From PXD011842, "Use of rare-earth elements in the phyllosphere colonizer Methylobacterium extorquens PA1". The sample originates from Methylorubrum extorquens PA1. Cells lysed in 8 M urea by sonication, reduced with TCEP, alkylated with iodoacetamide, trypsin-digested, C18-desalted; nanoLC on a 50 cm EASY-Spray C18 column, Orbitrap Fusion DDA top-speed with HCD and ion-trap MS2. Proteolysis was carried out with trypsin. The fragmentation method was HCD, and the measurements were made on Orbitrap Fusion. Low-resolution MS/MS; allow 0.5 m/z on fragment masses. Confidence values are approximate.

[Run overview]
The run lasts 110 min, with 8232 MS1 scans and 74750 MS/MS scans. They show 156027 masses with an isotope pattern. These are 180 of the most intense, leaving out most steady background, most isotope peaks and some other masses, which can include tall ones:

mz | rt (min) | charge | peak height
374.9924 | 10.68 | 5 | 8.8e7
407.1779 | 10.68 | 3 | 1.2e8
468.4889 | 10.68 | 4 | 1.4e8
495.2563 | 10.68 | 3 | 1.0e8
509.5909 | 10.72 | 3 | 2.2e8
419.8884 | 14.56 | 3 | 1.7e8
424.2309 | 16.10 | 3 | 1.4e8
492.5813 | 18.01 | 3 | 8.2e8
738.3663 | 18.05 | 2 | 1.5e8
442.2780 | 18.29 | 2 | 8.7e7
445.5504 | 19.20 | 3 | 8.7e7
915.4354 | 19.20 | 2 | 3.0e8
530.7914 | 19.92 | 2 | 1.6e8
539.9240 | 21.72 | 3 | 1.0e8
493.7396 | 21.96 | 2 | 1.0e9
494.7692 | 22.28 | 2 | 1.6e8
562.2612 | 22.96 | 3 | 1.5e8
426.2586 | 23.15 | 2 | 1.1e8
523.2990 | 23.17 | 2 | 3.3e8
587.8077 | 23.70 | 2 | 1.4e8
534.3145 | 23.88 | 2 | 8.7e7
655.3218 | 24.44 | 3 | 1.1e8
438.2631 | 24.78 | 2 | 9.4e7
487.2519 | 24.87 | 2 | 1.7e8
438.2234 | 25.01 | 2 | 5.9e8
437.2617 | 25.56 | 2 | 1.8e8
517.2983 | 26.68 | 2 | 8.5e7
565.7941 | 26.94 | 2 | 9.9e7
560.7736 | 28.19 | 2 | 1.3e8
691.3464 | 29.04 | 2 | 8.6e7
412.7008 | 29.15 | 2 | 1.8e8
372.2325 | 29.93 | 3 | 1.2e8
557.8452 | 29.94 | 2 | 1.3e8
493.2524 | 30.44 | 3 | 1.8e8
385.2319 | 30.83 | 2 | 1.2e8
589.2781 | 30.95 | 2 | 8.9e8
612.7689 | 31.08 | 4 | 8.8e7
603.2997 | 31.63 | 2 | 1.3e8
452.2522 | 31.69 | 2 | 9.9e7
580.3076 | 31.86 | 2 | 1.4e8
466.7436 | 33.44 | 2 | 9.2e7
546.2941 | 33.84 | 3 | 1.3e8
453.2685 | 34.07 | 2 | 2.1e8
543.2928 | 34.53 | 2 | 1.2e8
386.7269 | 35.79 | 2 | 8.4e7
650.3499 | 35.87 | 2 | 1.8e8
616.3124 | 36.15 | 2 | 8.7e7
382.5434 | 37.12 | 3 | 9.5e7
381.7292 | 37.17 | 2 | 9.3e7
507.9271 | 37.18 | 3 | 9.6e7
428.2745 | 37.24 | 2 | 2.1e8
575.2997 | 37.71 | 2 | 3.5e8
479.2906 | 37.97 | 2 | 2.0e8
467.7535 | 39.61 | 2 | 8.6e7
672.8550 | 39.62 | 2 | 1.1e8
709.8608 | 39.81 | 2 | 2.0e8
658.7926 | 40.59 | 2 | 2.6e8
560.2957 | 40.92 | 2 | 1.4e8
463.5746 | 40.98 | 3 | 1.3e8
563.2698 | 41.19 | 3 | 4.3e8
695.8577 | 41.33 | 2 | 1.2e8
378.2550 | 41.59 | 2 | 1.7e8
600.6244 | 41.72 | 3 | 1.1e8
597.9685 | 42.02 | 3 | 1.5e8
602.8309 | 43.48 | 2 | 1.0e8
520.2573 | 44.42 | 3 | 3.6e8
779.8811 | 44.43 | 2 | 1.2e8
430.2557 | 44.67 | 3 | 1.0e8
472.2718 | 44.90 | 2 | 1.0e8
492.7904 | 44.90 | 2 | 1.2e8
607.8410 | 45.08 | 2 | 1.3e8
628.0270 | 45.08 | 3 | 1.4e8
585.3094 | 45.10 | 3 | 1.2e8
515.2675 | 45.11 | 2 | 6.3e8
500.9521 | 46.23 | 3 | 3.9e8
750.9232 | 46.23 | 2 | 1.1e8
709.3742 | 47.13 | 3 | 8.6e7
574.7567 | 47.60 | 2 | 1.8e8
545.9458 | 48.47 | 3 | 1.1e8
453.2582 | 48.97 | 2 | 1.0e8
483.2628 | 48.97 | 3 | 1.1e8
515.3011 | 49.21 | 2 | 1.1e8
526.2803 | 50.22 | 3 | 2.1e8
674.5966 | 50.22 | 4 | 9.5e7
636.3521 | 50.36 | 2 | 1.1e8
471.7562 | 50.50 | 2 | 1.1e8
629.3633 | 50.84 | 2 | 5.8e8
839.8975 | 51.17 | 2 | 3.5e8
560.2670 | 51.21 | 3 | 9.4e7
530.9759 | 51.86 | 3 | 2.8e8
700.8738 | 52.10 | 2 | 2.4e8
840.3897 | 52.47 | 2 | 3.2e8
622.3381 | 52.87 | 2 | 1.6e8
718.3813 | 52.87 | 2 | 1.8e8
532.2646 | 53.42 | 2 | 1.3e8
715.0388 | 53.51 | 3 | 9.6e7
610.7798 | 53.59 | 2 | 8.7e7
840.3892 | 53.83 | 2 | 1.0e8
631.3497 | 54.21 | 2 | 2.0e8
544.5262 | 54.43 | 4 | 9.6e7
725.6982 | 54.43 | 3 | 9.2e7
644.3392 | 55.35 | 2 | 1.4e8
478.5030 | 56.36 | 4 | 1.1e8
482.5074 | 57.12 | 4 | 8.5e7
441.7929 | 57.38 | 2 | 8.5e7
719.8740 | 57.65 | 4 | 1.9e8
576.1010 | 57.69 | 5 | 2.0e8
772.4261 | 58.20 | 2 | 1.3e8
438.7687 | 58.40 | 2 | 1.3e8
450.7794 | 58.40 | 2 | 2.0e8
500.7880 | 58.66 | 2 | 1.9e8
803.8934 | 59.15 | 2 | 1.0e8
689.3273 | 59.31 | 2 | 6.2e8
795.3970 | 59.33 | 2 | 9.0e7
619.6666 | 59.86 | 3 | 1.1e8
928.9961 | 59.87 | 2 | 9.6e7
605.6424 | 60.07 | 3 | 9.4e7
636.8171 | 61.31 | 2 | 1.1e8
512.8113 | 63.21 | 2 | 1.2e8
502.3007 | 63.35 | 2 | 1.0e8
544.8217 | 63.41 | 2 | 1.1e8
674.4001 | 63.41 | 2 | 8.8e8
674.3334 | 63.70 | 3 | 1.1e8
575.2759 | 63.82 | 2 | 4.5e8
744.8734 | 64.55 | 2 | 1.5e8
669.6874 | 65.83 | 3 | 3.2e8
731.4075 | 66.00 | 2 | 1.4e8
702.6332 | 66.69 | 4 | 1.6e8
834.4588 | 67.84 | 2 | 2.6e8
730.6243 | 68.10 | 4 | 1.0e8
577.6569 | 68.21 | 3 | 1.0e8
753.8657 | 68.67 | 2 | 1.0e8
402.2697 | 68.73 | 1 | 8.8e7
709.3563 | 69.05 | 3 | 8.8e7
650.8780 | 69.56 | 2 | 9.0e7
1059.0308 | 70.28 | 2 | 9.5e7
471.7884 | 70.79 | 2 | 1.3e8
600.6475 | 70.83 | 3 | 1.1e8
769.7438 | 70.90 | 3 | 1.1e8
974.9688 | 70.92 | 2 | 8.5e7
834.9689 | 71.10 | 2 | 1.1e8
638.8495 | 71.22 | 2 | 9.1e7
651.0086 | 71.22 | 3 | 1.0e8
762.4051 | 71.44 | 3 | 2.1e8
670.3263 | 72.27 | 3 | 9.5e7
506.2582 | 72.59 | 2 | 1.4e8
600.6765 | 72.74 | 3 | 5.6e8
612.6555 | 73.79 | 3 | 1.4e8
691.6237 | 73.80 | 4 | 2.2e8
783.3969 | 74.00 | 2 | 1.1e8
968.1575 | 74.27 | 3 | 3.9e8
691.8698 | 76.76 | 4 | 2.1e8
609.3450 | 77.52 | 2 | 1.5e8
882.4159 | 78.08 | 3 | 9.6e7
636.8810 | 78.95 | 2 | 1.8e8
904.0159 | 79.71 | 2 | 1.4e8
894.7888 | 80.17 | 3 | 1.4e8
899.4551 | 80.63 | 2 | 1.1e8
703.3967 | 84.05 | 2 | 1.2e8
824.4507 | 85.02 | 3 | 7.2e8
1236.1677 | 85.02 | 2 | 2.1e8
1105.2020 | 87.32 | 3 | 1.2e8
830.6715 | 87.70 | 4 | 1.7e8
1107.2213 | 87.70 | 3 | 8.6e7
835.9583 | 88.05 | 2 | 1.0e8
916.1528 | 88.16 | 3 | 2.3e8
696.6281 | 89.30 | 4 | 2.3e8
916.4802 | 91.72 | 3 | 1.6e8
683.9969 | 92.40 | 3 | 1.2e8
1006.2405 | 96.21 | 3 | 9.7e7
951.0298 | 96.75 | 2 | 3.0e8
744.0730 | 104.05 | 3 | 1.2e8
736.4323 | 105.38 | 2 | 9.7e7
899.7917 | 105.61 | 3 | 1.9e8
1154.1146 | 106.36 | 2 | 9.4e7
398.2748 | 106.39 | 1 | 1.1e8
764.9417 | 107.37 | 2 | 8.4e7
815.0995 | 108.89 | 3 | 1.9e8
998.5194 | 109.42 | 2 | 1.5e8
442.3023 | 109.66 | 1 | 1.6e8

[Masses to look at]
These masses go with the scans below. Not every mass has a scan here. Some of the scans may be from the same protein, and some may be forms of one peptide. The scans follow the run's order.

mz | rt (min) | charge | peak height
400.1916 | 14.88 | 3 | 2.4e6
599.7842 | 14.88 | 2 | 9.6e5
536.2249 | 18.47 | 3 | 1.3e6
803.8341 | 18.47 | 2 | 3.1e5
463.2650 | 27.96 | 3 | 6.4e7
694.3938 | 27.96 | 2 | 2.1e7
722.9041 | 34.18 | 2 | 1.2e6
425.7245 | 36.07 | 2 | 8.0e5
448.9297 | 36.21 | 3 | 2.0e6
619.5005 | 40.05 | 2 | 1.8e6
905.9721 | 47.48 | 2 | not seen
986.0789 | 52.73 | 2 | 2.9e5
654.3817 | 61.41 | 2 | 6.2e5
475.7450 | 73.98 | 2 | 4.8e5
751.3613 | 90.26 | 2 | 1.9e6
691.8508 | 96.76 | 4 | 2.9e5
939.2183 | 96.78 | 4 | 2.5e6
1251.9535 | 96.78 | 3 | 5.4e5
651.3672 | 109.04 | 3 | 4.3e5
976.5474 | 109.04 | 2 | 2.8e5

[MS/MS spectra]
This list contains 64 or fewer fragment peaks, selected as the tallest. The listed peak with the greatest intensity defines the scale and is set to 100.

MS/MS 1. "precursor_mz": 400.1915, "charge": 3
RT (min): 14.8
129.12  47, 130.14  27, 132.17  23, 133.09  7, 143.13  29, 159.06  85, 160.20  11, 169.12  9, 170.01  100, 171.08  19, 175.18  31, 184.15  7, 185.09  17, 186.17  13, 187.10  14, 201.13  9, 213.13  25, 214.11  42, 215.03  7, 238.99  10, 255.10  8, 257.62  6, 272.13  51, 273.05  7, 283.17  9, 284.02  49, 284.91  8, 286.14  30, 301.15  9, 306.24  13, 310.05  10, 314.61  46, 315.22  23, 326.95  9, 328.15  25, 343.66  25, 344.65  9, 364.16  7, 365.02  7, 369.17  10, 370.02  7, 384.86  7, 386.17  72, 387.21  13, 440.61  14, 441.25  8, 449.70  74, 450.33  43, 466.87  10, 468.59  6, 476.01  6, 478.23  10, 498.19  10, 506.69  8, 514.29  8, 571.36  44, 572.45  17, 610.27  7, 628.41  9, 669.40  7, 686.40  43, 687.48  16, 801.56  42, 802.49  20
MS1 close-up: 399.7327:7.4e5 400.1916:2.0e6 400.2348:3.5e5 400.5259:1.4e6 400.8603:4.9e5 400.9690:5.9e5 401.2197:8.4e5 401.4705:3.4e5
Annotation: y1 = 175.18; y2 = 272.13; y3 = 386.17; y4 = 514.29; y5 = 571.36; y5 2+ = 286.14; y6 = 686.40; y7 = 801.56; y8 2+ = 449.70; y9 2+ = 506.69; b2 = 301.15; b5 = 628.41; b5 2+ = 314.61; y3-NH3 = 369.17; y6-NH3 = 669.40; b2-H2O = 283.17; b5-H2O = 610.27; imm(W) = 159.06; y3 isotope = 387.21; y5 isotope = 572.45; y6 isotope = 687.48; y7 isotope = 802.49
Top hit: WNPDDGKNPR
Assignment confidence: very strong, 99%
Protein: Succinate dehydrogenase iron-sulfur subunit (sdhB, Q84FZ2, Methylorubrum extorquens)

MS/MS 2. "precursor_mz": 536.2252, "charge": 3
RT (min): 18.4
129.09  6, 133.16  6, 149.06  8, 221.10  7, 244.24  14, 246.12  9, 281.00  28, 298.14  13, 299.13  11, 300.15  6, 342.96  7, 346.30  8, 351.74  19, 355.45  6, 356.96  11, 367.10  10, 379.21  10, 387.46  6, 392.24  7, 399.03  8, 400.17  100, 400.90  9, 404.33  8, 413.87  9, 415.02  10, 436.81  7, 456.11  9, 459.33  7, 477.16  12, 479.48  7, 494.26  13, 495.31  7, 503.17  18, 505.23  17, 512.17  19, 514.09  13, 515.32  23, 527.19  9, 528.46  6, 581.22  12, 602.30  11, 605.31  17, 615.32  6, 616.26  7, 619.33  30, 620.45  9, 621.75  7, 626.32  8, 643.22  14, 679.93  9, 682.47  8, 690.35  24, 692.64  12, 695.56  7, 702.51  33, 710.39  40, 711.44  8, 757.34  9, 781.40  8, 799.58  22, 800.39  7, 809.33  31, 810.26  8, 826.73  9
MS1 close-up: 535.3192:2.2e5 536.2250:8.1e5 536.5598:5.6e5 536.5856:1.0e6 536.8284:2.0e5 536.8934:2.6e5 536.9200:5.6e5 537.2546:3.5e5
Annotation: y2 = 244.24; y3 = 404.33; y4 = 505.23; y5 = 619.33; y6 = 690.35; b2 = 298.14; b4 = 512.17; b5 = 643.22; b6 = 757.34; b6 2+ = 379.21; b7 2+ = 459.33; b11 2+ = 682.47; y1-H2O = 129.09; b4-H2O = 494.26; a5 = 615.32; b10 2+ or y5-NH3 = 602.30; y5 isotope = 620.45
Top hit: C[+57.0215]HTIMNC[+57.0215]ANTC[+57.0215]PK
Assignment confidence: very strong, 99%
Protein: Succinate dehydrogenase iron-sulfur subunit (sdhB, Q84FZ2, Methylorubrum extorquens)

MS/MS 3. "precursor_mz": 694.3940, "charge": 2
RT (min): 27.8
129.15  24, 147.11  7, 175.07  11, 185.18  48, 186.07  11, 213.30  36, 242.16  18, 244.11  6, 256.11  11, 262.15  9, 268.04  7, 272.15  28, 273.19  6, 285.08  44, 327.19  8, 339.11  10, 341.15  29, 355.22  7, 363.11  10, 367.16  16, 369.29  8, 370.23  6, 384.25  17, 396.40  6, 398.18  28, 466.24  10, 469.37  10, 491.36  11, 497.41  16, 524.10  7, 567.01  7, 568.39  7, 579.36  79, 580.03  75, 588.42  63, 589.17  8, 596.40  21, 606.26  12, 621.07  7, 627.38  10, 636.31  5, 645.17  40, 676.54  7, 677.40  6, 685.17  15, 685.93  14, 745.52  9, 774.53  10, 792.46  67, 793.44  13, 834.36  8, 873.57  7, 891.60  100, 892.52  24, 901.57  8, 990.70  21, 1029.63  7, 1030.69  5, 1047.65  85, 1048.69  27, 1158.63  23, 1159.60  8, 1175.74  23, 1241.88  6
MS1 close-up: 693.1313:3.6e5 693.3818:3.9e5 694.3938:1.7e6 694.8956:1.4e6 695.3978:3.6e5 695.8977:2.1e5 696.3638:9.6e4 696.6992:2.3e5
Annotation: y1 = 147.11; y2 = 262.15; y4 = 491.36; y5 = 606.26; y7 = 792.46; y8 = 891.60; y9 = 990.70; y10 = 1047.65; y11 = 1175.74; y12 2+ = 645.17; b2 = 213.30; b4 = 398.18; b5 = 497.41; b6 = 596.40; b12 = 1241.88; y1-H2O = 129.15; y2-H2O = 244.11; y6-NH3 = 676.54; y7-H2O = 774.53; y8-H2O = 873.57; y10-H2O = 1029.63; y11-NH3 = 1158.63; a2 = 185.18; a5 = 469.37; a6 = 568.39; y11-H2O 2+ or b6-NH3 = 579.36; y11 2+ or y5-H2O = 588.42; y7 isotope = 793.44; y8 isotope = 892.52; y10 isotope = 1048.69; y11-NH3 isotope = 1159.60
Top hit: VLQGVVVSDKTDK
Assignment confidence: very strong, 99%
Protein: Small ribosomal subunit protein uS17 (rpsQ, A9W4R0, Methylorubrum extorquens)

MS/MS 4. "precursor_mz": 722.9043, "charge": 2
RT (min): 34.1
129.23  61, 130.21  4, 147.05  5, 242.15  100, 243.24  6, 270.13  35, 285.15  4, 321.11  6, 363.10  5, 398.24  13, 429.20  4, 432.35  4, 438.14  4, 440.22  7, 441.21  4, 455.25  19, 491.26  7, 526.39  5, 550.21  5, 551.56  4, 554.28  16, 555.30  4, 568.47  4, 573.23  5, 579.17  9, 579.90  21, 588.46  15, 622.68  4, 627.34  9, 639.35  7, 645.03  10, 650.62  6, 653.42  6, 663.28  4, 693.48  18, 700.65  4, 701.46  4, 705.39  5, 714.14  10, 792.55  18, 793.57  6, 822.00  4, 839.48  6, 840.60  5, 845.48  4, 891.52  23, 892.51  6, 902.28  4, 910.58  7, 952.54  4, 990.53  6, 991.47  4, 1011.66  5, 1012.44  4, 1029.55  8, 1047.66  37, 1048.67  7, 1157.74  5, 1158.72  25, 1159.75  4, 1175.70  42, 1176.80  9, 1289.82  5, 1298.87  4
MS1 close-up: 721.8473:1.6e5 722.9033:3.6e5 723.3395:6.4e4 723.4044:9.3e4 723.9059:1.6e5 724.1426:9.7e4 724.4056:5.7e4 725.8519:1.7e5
Compared with scan 3, the neutral mass is about 57.02 Da heavier. Shared peaks include scan 3's y1, y4, y7, y8, y9, y10, y11 and y12 2+. Shifted by that mass: scan 3's b2 to 270.13, b4 to 455.25, b5 to 554.28, b6 to 653.42, b12 to 1298.87.
Annotation: y1 = 147.05; y3 = 363.10; y4 = 491.26; y6 = 693.48; y7 = 792.55; y8 = 891.52; y9 = 990.53; y10 = 1047.66; y11 = 1175.70; y12 2+ = 645.03; b2 = 270.13; b3 = 398.24; b4 = 455.25; b5 = 554.28; b6 = 653.42; b8 = 839.48; b12 = 1298.87; y10-H2O = 1029.55; y11-H2O = 1157.74; y11-NH3 = 1158.72; b4-NH3 = 438.14; a1 = 129.23; a2 = 242.15; a5 = 526.39; y11 2+ or y5-H2O = 588.46; p-H2O 2+ = 714.14; b5 isotope = 555.30; y7 isotope = 793.57; y8 isotope = 892.51; y9 isotope = 991.47; y10 isotope = 1048.67; y11-NH3 isotope = 1159.75; y11 isotope = 1176.80
Top hit: [+57.0215]-VLQGVVVSDKTDK
Assignment confidence: moderate, 80%
Protein: Small ribosomal subunit protein uS17 (rpsQ, A9W4R0, Methylorubrum extorquens), if the peptide is right

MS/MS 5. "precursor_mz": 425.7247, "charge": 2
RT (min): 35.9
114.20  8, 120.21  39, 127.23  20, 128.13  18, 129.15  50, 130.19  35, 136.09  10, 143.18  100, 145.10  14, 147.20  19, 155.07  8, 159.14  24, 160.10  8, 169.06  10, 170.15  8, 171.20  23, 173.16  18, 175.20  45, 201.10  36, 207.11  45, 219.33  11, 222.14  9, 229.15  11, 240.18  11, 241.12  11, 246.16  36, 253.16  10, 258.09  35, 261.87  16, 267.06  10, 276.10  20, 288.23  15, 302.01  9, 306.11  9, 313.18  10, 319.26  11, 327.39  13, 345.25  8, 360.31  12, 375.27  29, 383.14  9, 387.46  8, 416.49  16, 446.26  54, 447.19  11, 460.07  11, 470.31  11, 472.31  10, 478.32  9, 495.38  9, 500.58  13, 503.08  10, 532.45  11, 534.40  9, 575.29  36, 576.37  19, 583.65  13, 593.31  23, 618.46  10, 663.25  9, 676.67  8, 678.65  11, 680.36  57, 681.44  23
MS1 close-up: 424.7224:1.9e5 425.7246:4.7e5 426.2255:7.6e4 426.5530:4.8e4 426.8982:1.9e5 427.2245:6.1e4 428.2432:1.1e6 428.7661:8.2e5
Annotation: y1 = 175.20; y2 = 246.16; y3 = 375.27; y4 = 446.26; y5 = 593.31; y6 = 680.36; b2 = 171.20; b3 = 258.09; y2-NH3 = 229.15; b3-H2O = 240.18; a2 = 143.18; imm(F) = 120.21; y4 isotope = 447.19; y6 isotope = 681.44
Top hit: GLSFAEAR
Assignment confidence: very strong, 99%
Protein: Alpha/beta hydrolase (KEC54_01245, Q8RPA1, Methylorubrum extorquens)

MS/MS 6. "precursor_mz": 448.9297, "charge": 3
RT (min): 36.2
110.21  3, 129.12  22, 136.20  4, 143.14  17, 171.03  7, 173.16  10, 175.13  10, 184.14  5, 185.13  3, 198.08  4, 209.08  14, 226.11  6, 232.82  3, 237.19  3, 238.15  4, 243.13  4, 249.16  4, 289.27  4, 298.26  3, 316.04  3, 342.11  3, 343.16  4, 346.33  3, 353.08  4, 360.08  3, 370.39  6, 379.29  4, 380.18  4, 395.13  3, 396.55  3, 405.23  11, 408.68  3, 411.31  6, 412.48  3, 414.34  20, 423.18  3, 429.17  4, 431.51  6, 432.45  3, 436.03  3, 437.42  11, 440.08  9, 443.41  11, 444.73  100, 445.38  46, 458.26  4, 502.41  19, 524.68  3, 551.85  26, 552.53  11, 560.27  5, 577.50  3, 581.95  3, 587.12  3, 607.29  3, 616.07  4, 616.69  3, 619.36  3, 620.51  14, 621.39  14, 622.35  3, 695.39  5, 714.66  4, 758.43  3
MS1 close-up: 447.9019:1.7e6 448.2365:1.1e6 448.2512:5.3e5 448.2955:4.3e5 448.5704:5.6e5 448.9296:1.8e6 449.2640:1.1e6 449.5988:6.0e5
Annotation: y1 = 175.13; y7 2+ = 444.73; y8 2+ = 502.41; y9 2+ = 551.85; b2 = 243.13; b3 = 342.11; b4-NH3 = 440.08
Top hit: NKVDPTLVFRR
Assignment confidence: very strong, 99%
Protein: Succinate dehydrogenase iron-sulfur subunit (sdhB, Q84FZ2, Methylorubrum extorquens)

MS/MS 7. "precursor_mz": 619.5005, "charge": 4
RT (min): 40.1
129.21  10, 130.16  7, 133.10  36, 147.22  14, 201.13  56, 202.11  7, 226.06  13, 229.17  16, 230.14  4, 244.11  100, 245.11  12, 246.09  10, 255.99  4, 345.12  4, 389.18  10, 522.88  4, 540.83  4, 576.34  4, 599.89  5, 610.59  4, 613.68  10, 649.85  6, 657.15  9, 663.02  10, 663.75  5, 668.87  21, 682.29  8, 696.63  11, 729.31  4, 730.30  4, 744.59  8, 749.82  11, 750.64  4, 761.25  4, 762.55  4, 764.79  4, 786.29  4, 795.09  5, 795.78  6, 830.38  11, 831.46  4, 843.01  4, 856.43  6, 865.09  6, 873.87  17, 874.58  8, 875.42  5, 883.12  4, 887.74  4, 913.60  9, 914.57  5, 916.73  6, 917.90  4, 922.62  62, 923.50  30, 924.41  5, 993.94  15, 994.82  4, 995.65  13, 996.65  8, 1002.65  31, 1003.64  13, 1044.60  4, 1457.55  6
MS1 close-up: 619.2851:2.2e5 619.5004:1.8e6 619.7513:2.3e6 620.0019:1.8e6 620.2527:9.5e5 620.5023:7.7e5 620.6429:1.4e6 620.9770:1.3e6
Annotation: no ion series assigned
Top hit: unidentified

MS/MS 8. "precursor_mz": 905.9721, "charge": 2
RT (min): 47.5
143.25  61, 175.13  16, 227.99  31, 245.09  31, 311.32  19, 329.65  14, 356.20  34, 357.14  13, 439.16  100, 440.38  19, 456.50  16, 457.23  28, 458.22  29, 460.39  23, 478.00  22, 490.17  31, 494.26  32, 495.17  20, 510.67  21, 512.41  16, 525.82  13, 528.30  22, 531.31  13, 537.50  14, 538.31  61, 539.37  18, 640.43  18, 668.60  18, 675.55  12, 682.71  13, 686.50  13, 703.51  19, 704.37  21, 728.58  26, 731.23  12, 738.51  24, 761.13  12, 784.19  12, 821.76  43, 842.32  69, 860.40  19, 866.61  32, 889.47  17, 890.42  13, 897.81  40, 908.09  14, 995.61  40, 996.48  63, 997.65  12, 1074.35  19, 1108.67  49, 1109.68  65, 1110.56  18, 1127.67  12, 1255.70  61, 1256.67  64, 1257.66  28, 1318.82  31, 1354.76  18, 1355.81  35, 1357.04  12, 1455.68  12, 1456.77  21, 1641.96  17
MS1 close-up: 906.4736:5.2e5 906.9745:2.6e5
Annotation: y4 = 494.26; y7 = 866.61; y8 = 995.61; y9 = 1108.67; y10 = 1255.70; y11 = 1354.76; y12 = 1455.68; y12 2+ = 728.58; b2 = 227.99; b3 = 356.20; b4 = 457.23; b6 = 703.51; b9 = 1074.35; b4-H2O = 439.16; b5-H2O = 538.31; b6-NH3 = 686.50; a1 = 143.25; a5 = 528.30; a6 = 675.55; p-NH3 2+ = 897.81
Top hit: [+57.0215]-IGQTVFIEESRPYSK
Assignment confidence: weak, 60%
Protein: Small ribosomal subunit protein uS17 (rpsQ, A9W4R0, Methylorubrum extorquens), if the peptide is right

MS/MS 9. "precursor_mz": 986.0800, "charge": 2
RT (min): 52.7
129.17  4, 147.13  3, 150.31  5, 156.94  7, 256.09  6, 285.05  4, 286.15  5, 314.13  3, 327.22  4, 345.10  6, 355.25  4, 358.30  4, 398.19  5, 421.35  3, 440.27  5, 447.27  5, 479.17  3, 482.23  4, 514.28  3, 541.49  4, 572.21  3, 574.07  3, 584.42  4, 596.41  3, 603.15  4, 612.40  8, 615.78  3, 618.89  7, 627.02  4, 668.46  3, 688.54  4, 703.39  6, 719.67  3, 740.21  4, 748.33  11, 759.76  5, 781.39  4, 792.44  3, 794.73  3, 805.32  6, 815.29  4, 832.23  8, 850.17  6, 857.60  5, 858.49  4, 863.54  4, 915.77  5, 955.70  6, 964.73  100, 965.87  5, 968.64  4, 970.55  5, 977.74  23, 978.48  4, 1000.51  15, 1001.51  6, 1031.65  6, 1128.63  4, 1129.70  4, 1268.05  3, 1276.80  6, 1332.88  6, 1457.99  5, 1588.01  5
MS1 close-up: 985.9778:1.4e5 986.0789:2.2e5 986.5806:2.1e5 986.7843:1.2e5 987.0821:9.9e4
Annotation: no ion series assigned
Top hit: unassigned

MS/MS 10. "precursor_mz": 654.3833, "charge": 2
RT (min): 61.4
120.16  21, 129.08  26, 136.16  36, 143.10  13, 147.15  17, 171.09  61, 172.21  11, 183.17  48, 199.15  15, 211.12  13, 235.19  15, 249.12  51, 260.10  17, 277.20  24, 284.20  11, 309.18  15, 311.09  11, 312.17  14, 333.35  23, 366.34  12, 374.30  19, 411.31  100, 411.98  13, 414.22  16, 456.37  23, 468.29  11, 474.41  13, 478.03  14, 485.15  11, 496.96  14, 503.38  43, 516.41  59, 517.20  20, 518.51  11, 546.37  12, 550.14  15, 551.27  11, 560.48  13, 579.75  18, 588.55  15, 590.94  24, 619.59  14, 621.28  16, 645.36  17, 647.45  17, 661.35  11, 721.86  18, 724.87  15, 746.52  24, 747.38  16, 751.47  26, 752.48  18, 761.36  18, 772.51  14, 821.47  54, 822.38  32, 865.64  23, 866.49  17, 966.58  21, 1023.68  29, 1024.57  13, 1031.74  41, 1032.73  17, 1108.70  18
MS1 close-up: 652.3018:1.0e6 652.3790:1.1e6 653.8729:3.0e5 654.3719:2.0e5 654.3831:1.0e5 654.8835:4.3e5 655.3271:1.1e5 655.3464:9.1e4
Annotation: y1 = 147.15; y4 = 456.37; y7 = 821.47; y7 2+ = 411.31; y9 = 1031.74; y9 2+ = 516.41; b2 = 277.20; b3 = 374.30; y1-H2O = 129.08; a2 = 249.12; p-H2O 2+ = 645.36; imm(Y) = 136.16; y7 isotope = 822.38; y9 isotope = 1032.73
Top hit: IYPLPHMPVLK
Assignment confidence: very strong, 99%
Protein: Succinate dehydrogenase iron-sulfur subunit (sdhB, Q84FZ2, Methylorubrum extorquens)

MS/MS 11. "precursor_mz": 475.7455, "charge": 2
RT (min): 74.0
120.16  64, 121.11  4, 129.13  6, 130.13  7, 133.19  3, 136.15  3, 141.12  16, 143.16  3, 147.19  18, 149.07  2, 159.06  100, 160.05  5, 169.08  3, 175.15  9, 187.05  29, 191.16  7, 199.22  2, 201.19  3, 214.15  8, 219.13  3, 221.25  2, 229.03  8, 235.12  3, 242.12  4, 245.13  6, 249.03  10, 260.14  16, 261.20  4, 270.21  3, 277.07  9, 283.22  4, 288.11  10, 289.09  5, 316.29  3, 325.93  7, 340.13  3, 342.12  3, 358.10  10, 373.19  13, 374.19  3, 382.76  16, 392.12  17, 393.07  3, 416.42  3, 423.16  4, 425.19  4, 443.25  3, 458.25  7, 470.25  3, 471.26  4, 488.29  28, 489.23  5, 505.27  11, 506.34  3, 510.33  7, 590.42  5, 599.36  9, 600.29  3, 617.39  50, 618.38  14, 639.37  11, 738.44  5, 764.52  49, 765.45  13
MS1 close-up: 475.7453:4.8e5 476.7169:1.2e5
Annotation: y1 = 147.19; y2 = 260.14; y3 = 373.19; y4 = 488.29; y5 = 617.39; y6 = 764.52; y6 2+ = 382.76; b2 = 187.05; y1-H2O = 129.13; y1-NH3 = 130.13; y4-H2O = 470.25; y4-NH3 = 471.26; y5-H2O = 599.36; b2-H2O = 169.08; a2 = 159.06; imm(F) = 120.16; y3 isotope = 374.19; y4 isotope = 489.23; y5 isotope = 618.38; y6 isotope = 765.45
Top hit: DAFEDLLK
Assignment confidence: very strong, 99%
Protein: Alpha/beta hydrolase (KEC54_01245, Q8RPA1, Methylorubrum extorquens)

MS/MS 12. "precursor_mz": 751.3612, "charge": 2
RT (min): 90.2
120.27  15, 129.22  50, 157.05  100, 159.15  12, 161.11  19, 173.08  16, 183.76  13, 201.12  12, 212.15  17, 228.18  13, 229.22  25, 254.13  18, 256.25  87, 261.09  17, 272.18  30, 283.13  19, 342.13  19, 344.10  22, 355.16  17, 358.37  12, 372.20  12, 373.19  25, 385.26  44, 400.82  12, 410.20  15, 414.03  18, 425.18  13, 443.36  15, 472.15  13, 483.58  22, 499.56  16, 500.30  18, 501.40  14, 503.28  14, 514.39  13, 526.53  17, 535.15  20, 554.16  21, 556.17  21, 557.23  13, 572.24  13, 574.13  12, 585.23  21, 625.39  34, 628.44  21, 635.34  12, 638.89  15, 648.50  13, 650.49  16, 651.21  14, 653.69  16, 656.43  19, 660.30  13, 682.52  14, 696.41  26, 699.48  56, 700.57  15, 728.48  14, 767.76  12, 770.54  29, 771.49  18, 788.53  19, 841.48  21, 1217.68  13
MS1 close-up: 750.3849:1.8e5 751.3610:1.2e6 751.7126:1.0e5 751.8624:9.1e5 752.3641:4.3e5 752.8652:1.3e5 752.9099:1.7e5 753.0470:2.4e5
Annotation: y2 = 161.11; b1 = 157.05; b2 = 256.25; b3 = 385.26; b4 = 500.30; b5 = 628.44; b6 = 699.48; b7 = 770.54; b8 = 841.48; y5-H2O = 372.20; y6-H2O = 443.36; b6-NH3 = 682.52; a1 = 129.22; a2 = 228.18; b6 isotope = 700.57; b7 isotope = 771.49
Top hit: [+43.0058]-LVEDQAAAAEAAGTAA
Assignment confidence: strong, 90%
Protein: Small ribosomal subunit protein uS17 (rpsQ, A9W4R0, Methylorubrum extorquens)

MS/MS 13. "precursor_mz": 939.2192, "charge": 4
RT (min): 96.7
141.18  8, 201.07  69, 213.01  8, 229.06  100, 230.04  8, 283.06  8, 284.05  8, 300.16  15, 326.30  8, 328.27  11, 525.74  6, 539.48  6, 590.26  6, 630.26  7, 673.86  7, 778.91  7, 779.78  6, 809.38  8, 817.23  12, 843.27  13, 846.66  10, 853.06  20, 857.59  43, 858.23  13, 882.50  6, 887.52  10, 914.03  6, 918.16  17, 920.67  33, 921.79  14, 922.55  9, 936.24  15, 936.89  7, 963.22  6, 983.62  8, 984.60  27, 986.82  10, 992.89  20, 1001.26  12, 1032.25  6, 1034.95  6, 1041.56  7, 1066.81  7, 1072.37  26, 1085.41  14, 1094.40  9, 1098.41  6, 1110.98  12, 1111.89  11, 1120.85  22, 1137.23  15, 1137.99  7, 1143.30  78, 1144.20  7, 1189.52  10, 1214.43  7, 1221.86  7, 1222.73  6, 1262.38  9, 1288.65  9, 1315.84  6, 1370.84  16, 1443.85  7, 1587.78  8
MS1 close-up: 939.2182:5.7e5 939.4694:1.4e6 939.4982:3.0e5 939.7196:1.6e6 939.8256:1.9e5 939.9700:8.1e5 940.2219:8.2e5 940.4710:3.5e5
Annotation: y4 = 590.26; y7 = 887.52; y8 = 984.60; y11 = 1315.84; y13 2+ = 778.91; y15 2+ = 920.67; y17 2+ = 1041.56; y19 2+ = 1120.85; y20 2+ = 1189.52; y22 2+ = 1288.65; y23 3+ = 914.03; y25 3+ = 1001.26; y27 3+ = 1072.37; y28 3+ = 1110.98; y29 3+ = 1143.30; b2 = 229.06; b3 = 328.27; a2 = 201.07; a3 = 300.16; y18 2+ or y9 = 1085.41
Top hit: DLVPDLTNFYAQHASIEPWLQTETPAPEKEWK
Assignment confidence: very strong, 99%
Protein: Succinate dehydrogenase iron-sulfur subunit (sdhB, Q84FZ2, Methylorubrum extorquens)

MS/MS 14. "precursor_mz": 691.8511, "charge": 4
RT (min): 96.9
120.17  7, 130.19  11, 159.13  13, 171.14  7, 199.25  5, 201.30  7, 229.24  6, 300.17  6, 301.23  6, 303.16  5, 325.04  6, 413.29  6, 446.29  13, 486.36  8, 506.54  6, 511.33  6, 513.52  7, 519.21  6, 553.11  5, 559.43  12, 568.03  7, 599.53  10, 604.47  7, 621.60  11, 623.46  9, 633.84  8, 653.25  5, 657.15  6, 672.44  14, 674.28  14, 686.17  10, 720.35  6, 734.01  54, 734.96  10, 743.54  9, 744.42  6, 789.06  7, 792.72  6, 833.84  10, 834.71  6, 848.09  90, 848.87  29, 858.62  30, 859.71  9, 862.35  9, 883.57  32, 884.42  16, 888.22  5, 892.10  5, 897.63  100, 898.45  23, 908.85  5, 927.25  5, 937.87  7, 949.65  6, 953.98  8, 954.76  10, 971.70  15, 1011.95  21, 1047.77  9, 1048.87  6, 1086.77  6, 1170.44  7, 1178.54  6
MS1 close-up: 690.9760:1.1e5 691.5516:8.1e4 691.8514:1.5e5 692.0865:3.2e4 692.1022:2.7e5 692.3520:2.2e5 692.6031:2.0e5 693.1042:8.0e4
Annotation: y3 = 446.29; y4 = 559.43; y5 = 672.44; y6 = 743.54; y7 = 858.62; y8 = 971.70; y8 2+ = 486.36; b2 = 229.24; b9 2+ = 568.03; b12 2+ = 734.01; b14 2+ = 848.09; b15 2+ = 897.63; b16 2+ = 953.98; b17 2+ = 1011.95; y1-NH3 = 130.19; imm(W) = 159.13; y7 isotope = 859.71
Top hit: IDTYRVDRDDC[+57.0215]GPMVLDALLWIK
Assignment confidence: very strong, 99%
Protein: Succinate dehydrogenase iron-sulfur subunit (sdhB, Q84FZ2, Methylorubrum extorquens)

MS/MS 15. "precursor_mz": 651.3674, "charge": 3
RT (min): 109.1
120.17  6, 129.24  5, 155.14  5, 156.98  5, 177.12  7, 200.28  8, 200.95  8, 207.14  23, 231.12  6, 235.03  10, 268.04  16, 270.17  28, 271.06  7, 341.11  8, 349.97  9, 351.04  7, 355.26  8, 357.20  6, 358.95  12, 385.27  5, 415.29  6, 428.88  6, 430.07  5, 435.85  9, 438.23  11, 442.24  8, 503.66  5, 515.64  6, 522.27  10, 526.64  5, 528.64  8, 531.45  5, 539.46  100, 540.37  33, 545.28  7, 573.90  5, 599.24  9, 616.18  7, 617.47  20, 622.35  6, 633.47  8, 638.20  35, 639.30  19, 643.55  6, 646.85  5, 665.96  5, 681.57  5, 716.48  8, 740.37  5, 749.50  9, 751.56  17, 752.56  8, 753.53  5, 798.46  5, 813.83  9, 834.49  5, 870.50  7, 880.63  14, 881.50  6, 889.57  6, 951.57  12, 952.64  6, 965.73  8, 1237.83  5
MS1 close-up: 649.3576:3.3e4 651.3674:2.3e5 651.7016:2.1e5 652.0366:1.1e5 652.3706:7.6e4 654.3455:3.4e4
Annotation: y3 = 385.27; y4 = 442.24; y5 = 539.46; y5 2+ = 270.17; y6 = 638.20; y7 = 751.56; y8 = 880.63; y9 = 951.57; b2 = 235.03; b6 = 617.47; b7 = 716.48; b7 2+ = 358.95; b18 2+ = 889.57; y5-NH3 = 522.27; b6-H2O = 599.24; b9-H2O = 870.50; b9-H2O 2+ = 435.85; a2 = 207.14; b3 or b7-H2O 2+ = 349.97; imm(F) = 120.17; y5 isotope = 540.37; y6 isotope = 639.30; y7 isotope = 752.56; y8 isotope = 881.50; y9 isotope = 952.64
Top hit: SFDPGIVATLAEIVPGLPR
Assignment confidence: very strong, 99%
Protein: Glycerophosphodiester phosphodiesterase (BK022_25955, A0A1S1NZT5, Methylorubrum extorquens)

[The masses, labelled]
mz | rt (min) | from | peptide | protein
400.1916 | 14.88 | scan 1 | WNPDDGKNPR | sdhB
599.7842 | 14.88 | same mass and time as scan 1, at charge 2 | WNPDDGKNPR | sdhB
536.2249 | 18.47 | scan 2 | C[+57.0215]HTIMNC[+57.0215]ANTC[+57.0215]PK | sdhB
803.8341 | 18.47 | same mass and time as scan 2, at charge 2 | C[+57.0215]HTIMNC[+57.0215]ANTC[+57.0215]PK | sdhB
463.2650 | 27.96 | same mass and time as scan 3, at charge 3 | VLQGVVVSDKTDK | rpsQ
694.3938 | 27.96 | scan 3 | VLQGVVVSDKTDK | rpsQ
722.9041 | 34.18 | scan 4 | [+57.0215]-VLQGVVVSDKTDK (uncertain) | rpsQ, if the peptide is right
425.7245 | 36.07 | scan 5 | GLSFAEAR | Alpha/beta hydrolase (Q8RPA1)
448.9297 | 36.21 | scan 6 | NKVDPTLVFRR | sdhB
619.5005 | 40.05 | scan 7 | unassigned | -
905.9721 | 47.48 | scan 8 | [+57.0215]-IGQTVFIEESRPYSK (uncertain) | rpsQ, if the peptide is right
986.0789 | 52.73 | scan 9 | unassigned | -
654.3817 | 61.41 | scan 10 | IYPLPHMPVLK | sdhB
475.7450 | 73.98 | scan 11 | DAFEDLLK | Alpha/beta hydrolase (Q8RPA1)
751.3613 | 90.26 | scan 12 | [+43.0058]-LVEDQAAAAEAAGTAA | rpsQ
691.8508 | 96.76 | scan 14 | IDTYRVDRDDC[+57.0215]GPMVLDALLWIK | sdhB
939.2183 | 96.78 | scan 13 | DLVPDLTNFYAQHASIEPWLQTETPAPEKEWK | sdhB
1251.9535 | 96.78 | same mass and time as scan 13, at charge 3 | DLVPDLTNFYAQHASIEPWLQTETPAPEKEWK | sdhB
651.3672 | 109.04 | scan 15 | SFDPGIVATLAEIVPGLPR | Glycerophosphodiester phosphodiesterase (A0A1S1NZT5)
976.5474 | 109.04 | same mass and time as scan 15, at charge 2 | SFDPGIVATLAEIVPGLPR | Glycerophosphodiester phosphodiesterase (A0A1S1NZT5)

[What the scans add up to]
- Scans 1, 2, 6, 10, 13 and 14: 6 peptides of Succinate dehydrogenase iron-sulfur subunit (sdhB, Q84FZ2, Methylorubrum extorquens). These scans cover residues 35-78, 128-170 and 242-254 of its 274 residues.
- Scans 3 and 12: 2 peptides of Small ribosomal subunit protein uS17 (rpsQ, A9W4R0, Methylorubrum extorquens). These scans cover residues 5-17 and 73-88 of its 88 residues. Scans 4 and 8 may belong here too.
- Scans 5 and 11: 2 peptides of Alpha/beta hydrolase (KEC54_01245, Q8RPA1, Methylorubrum extorquens). These scans cover residues 79-86 and 190-197 of its 344 residues.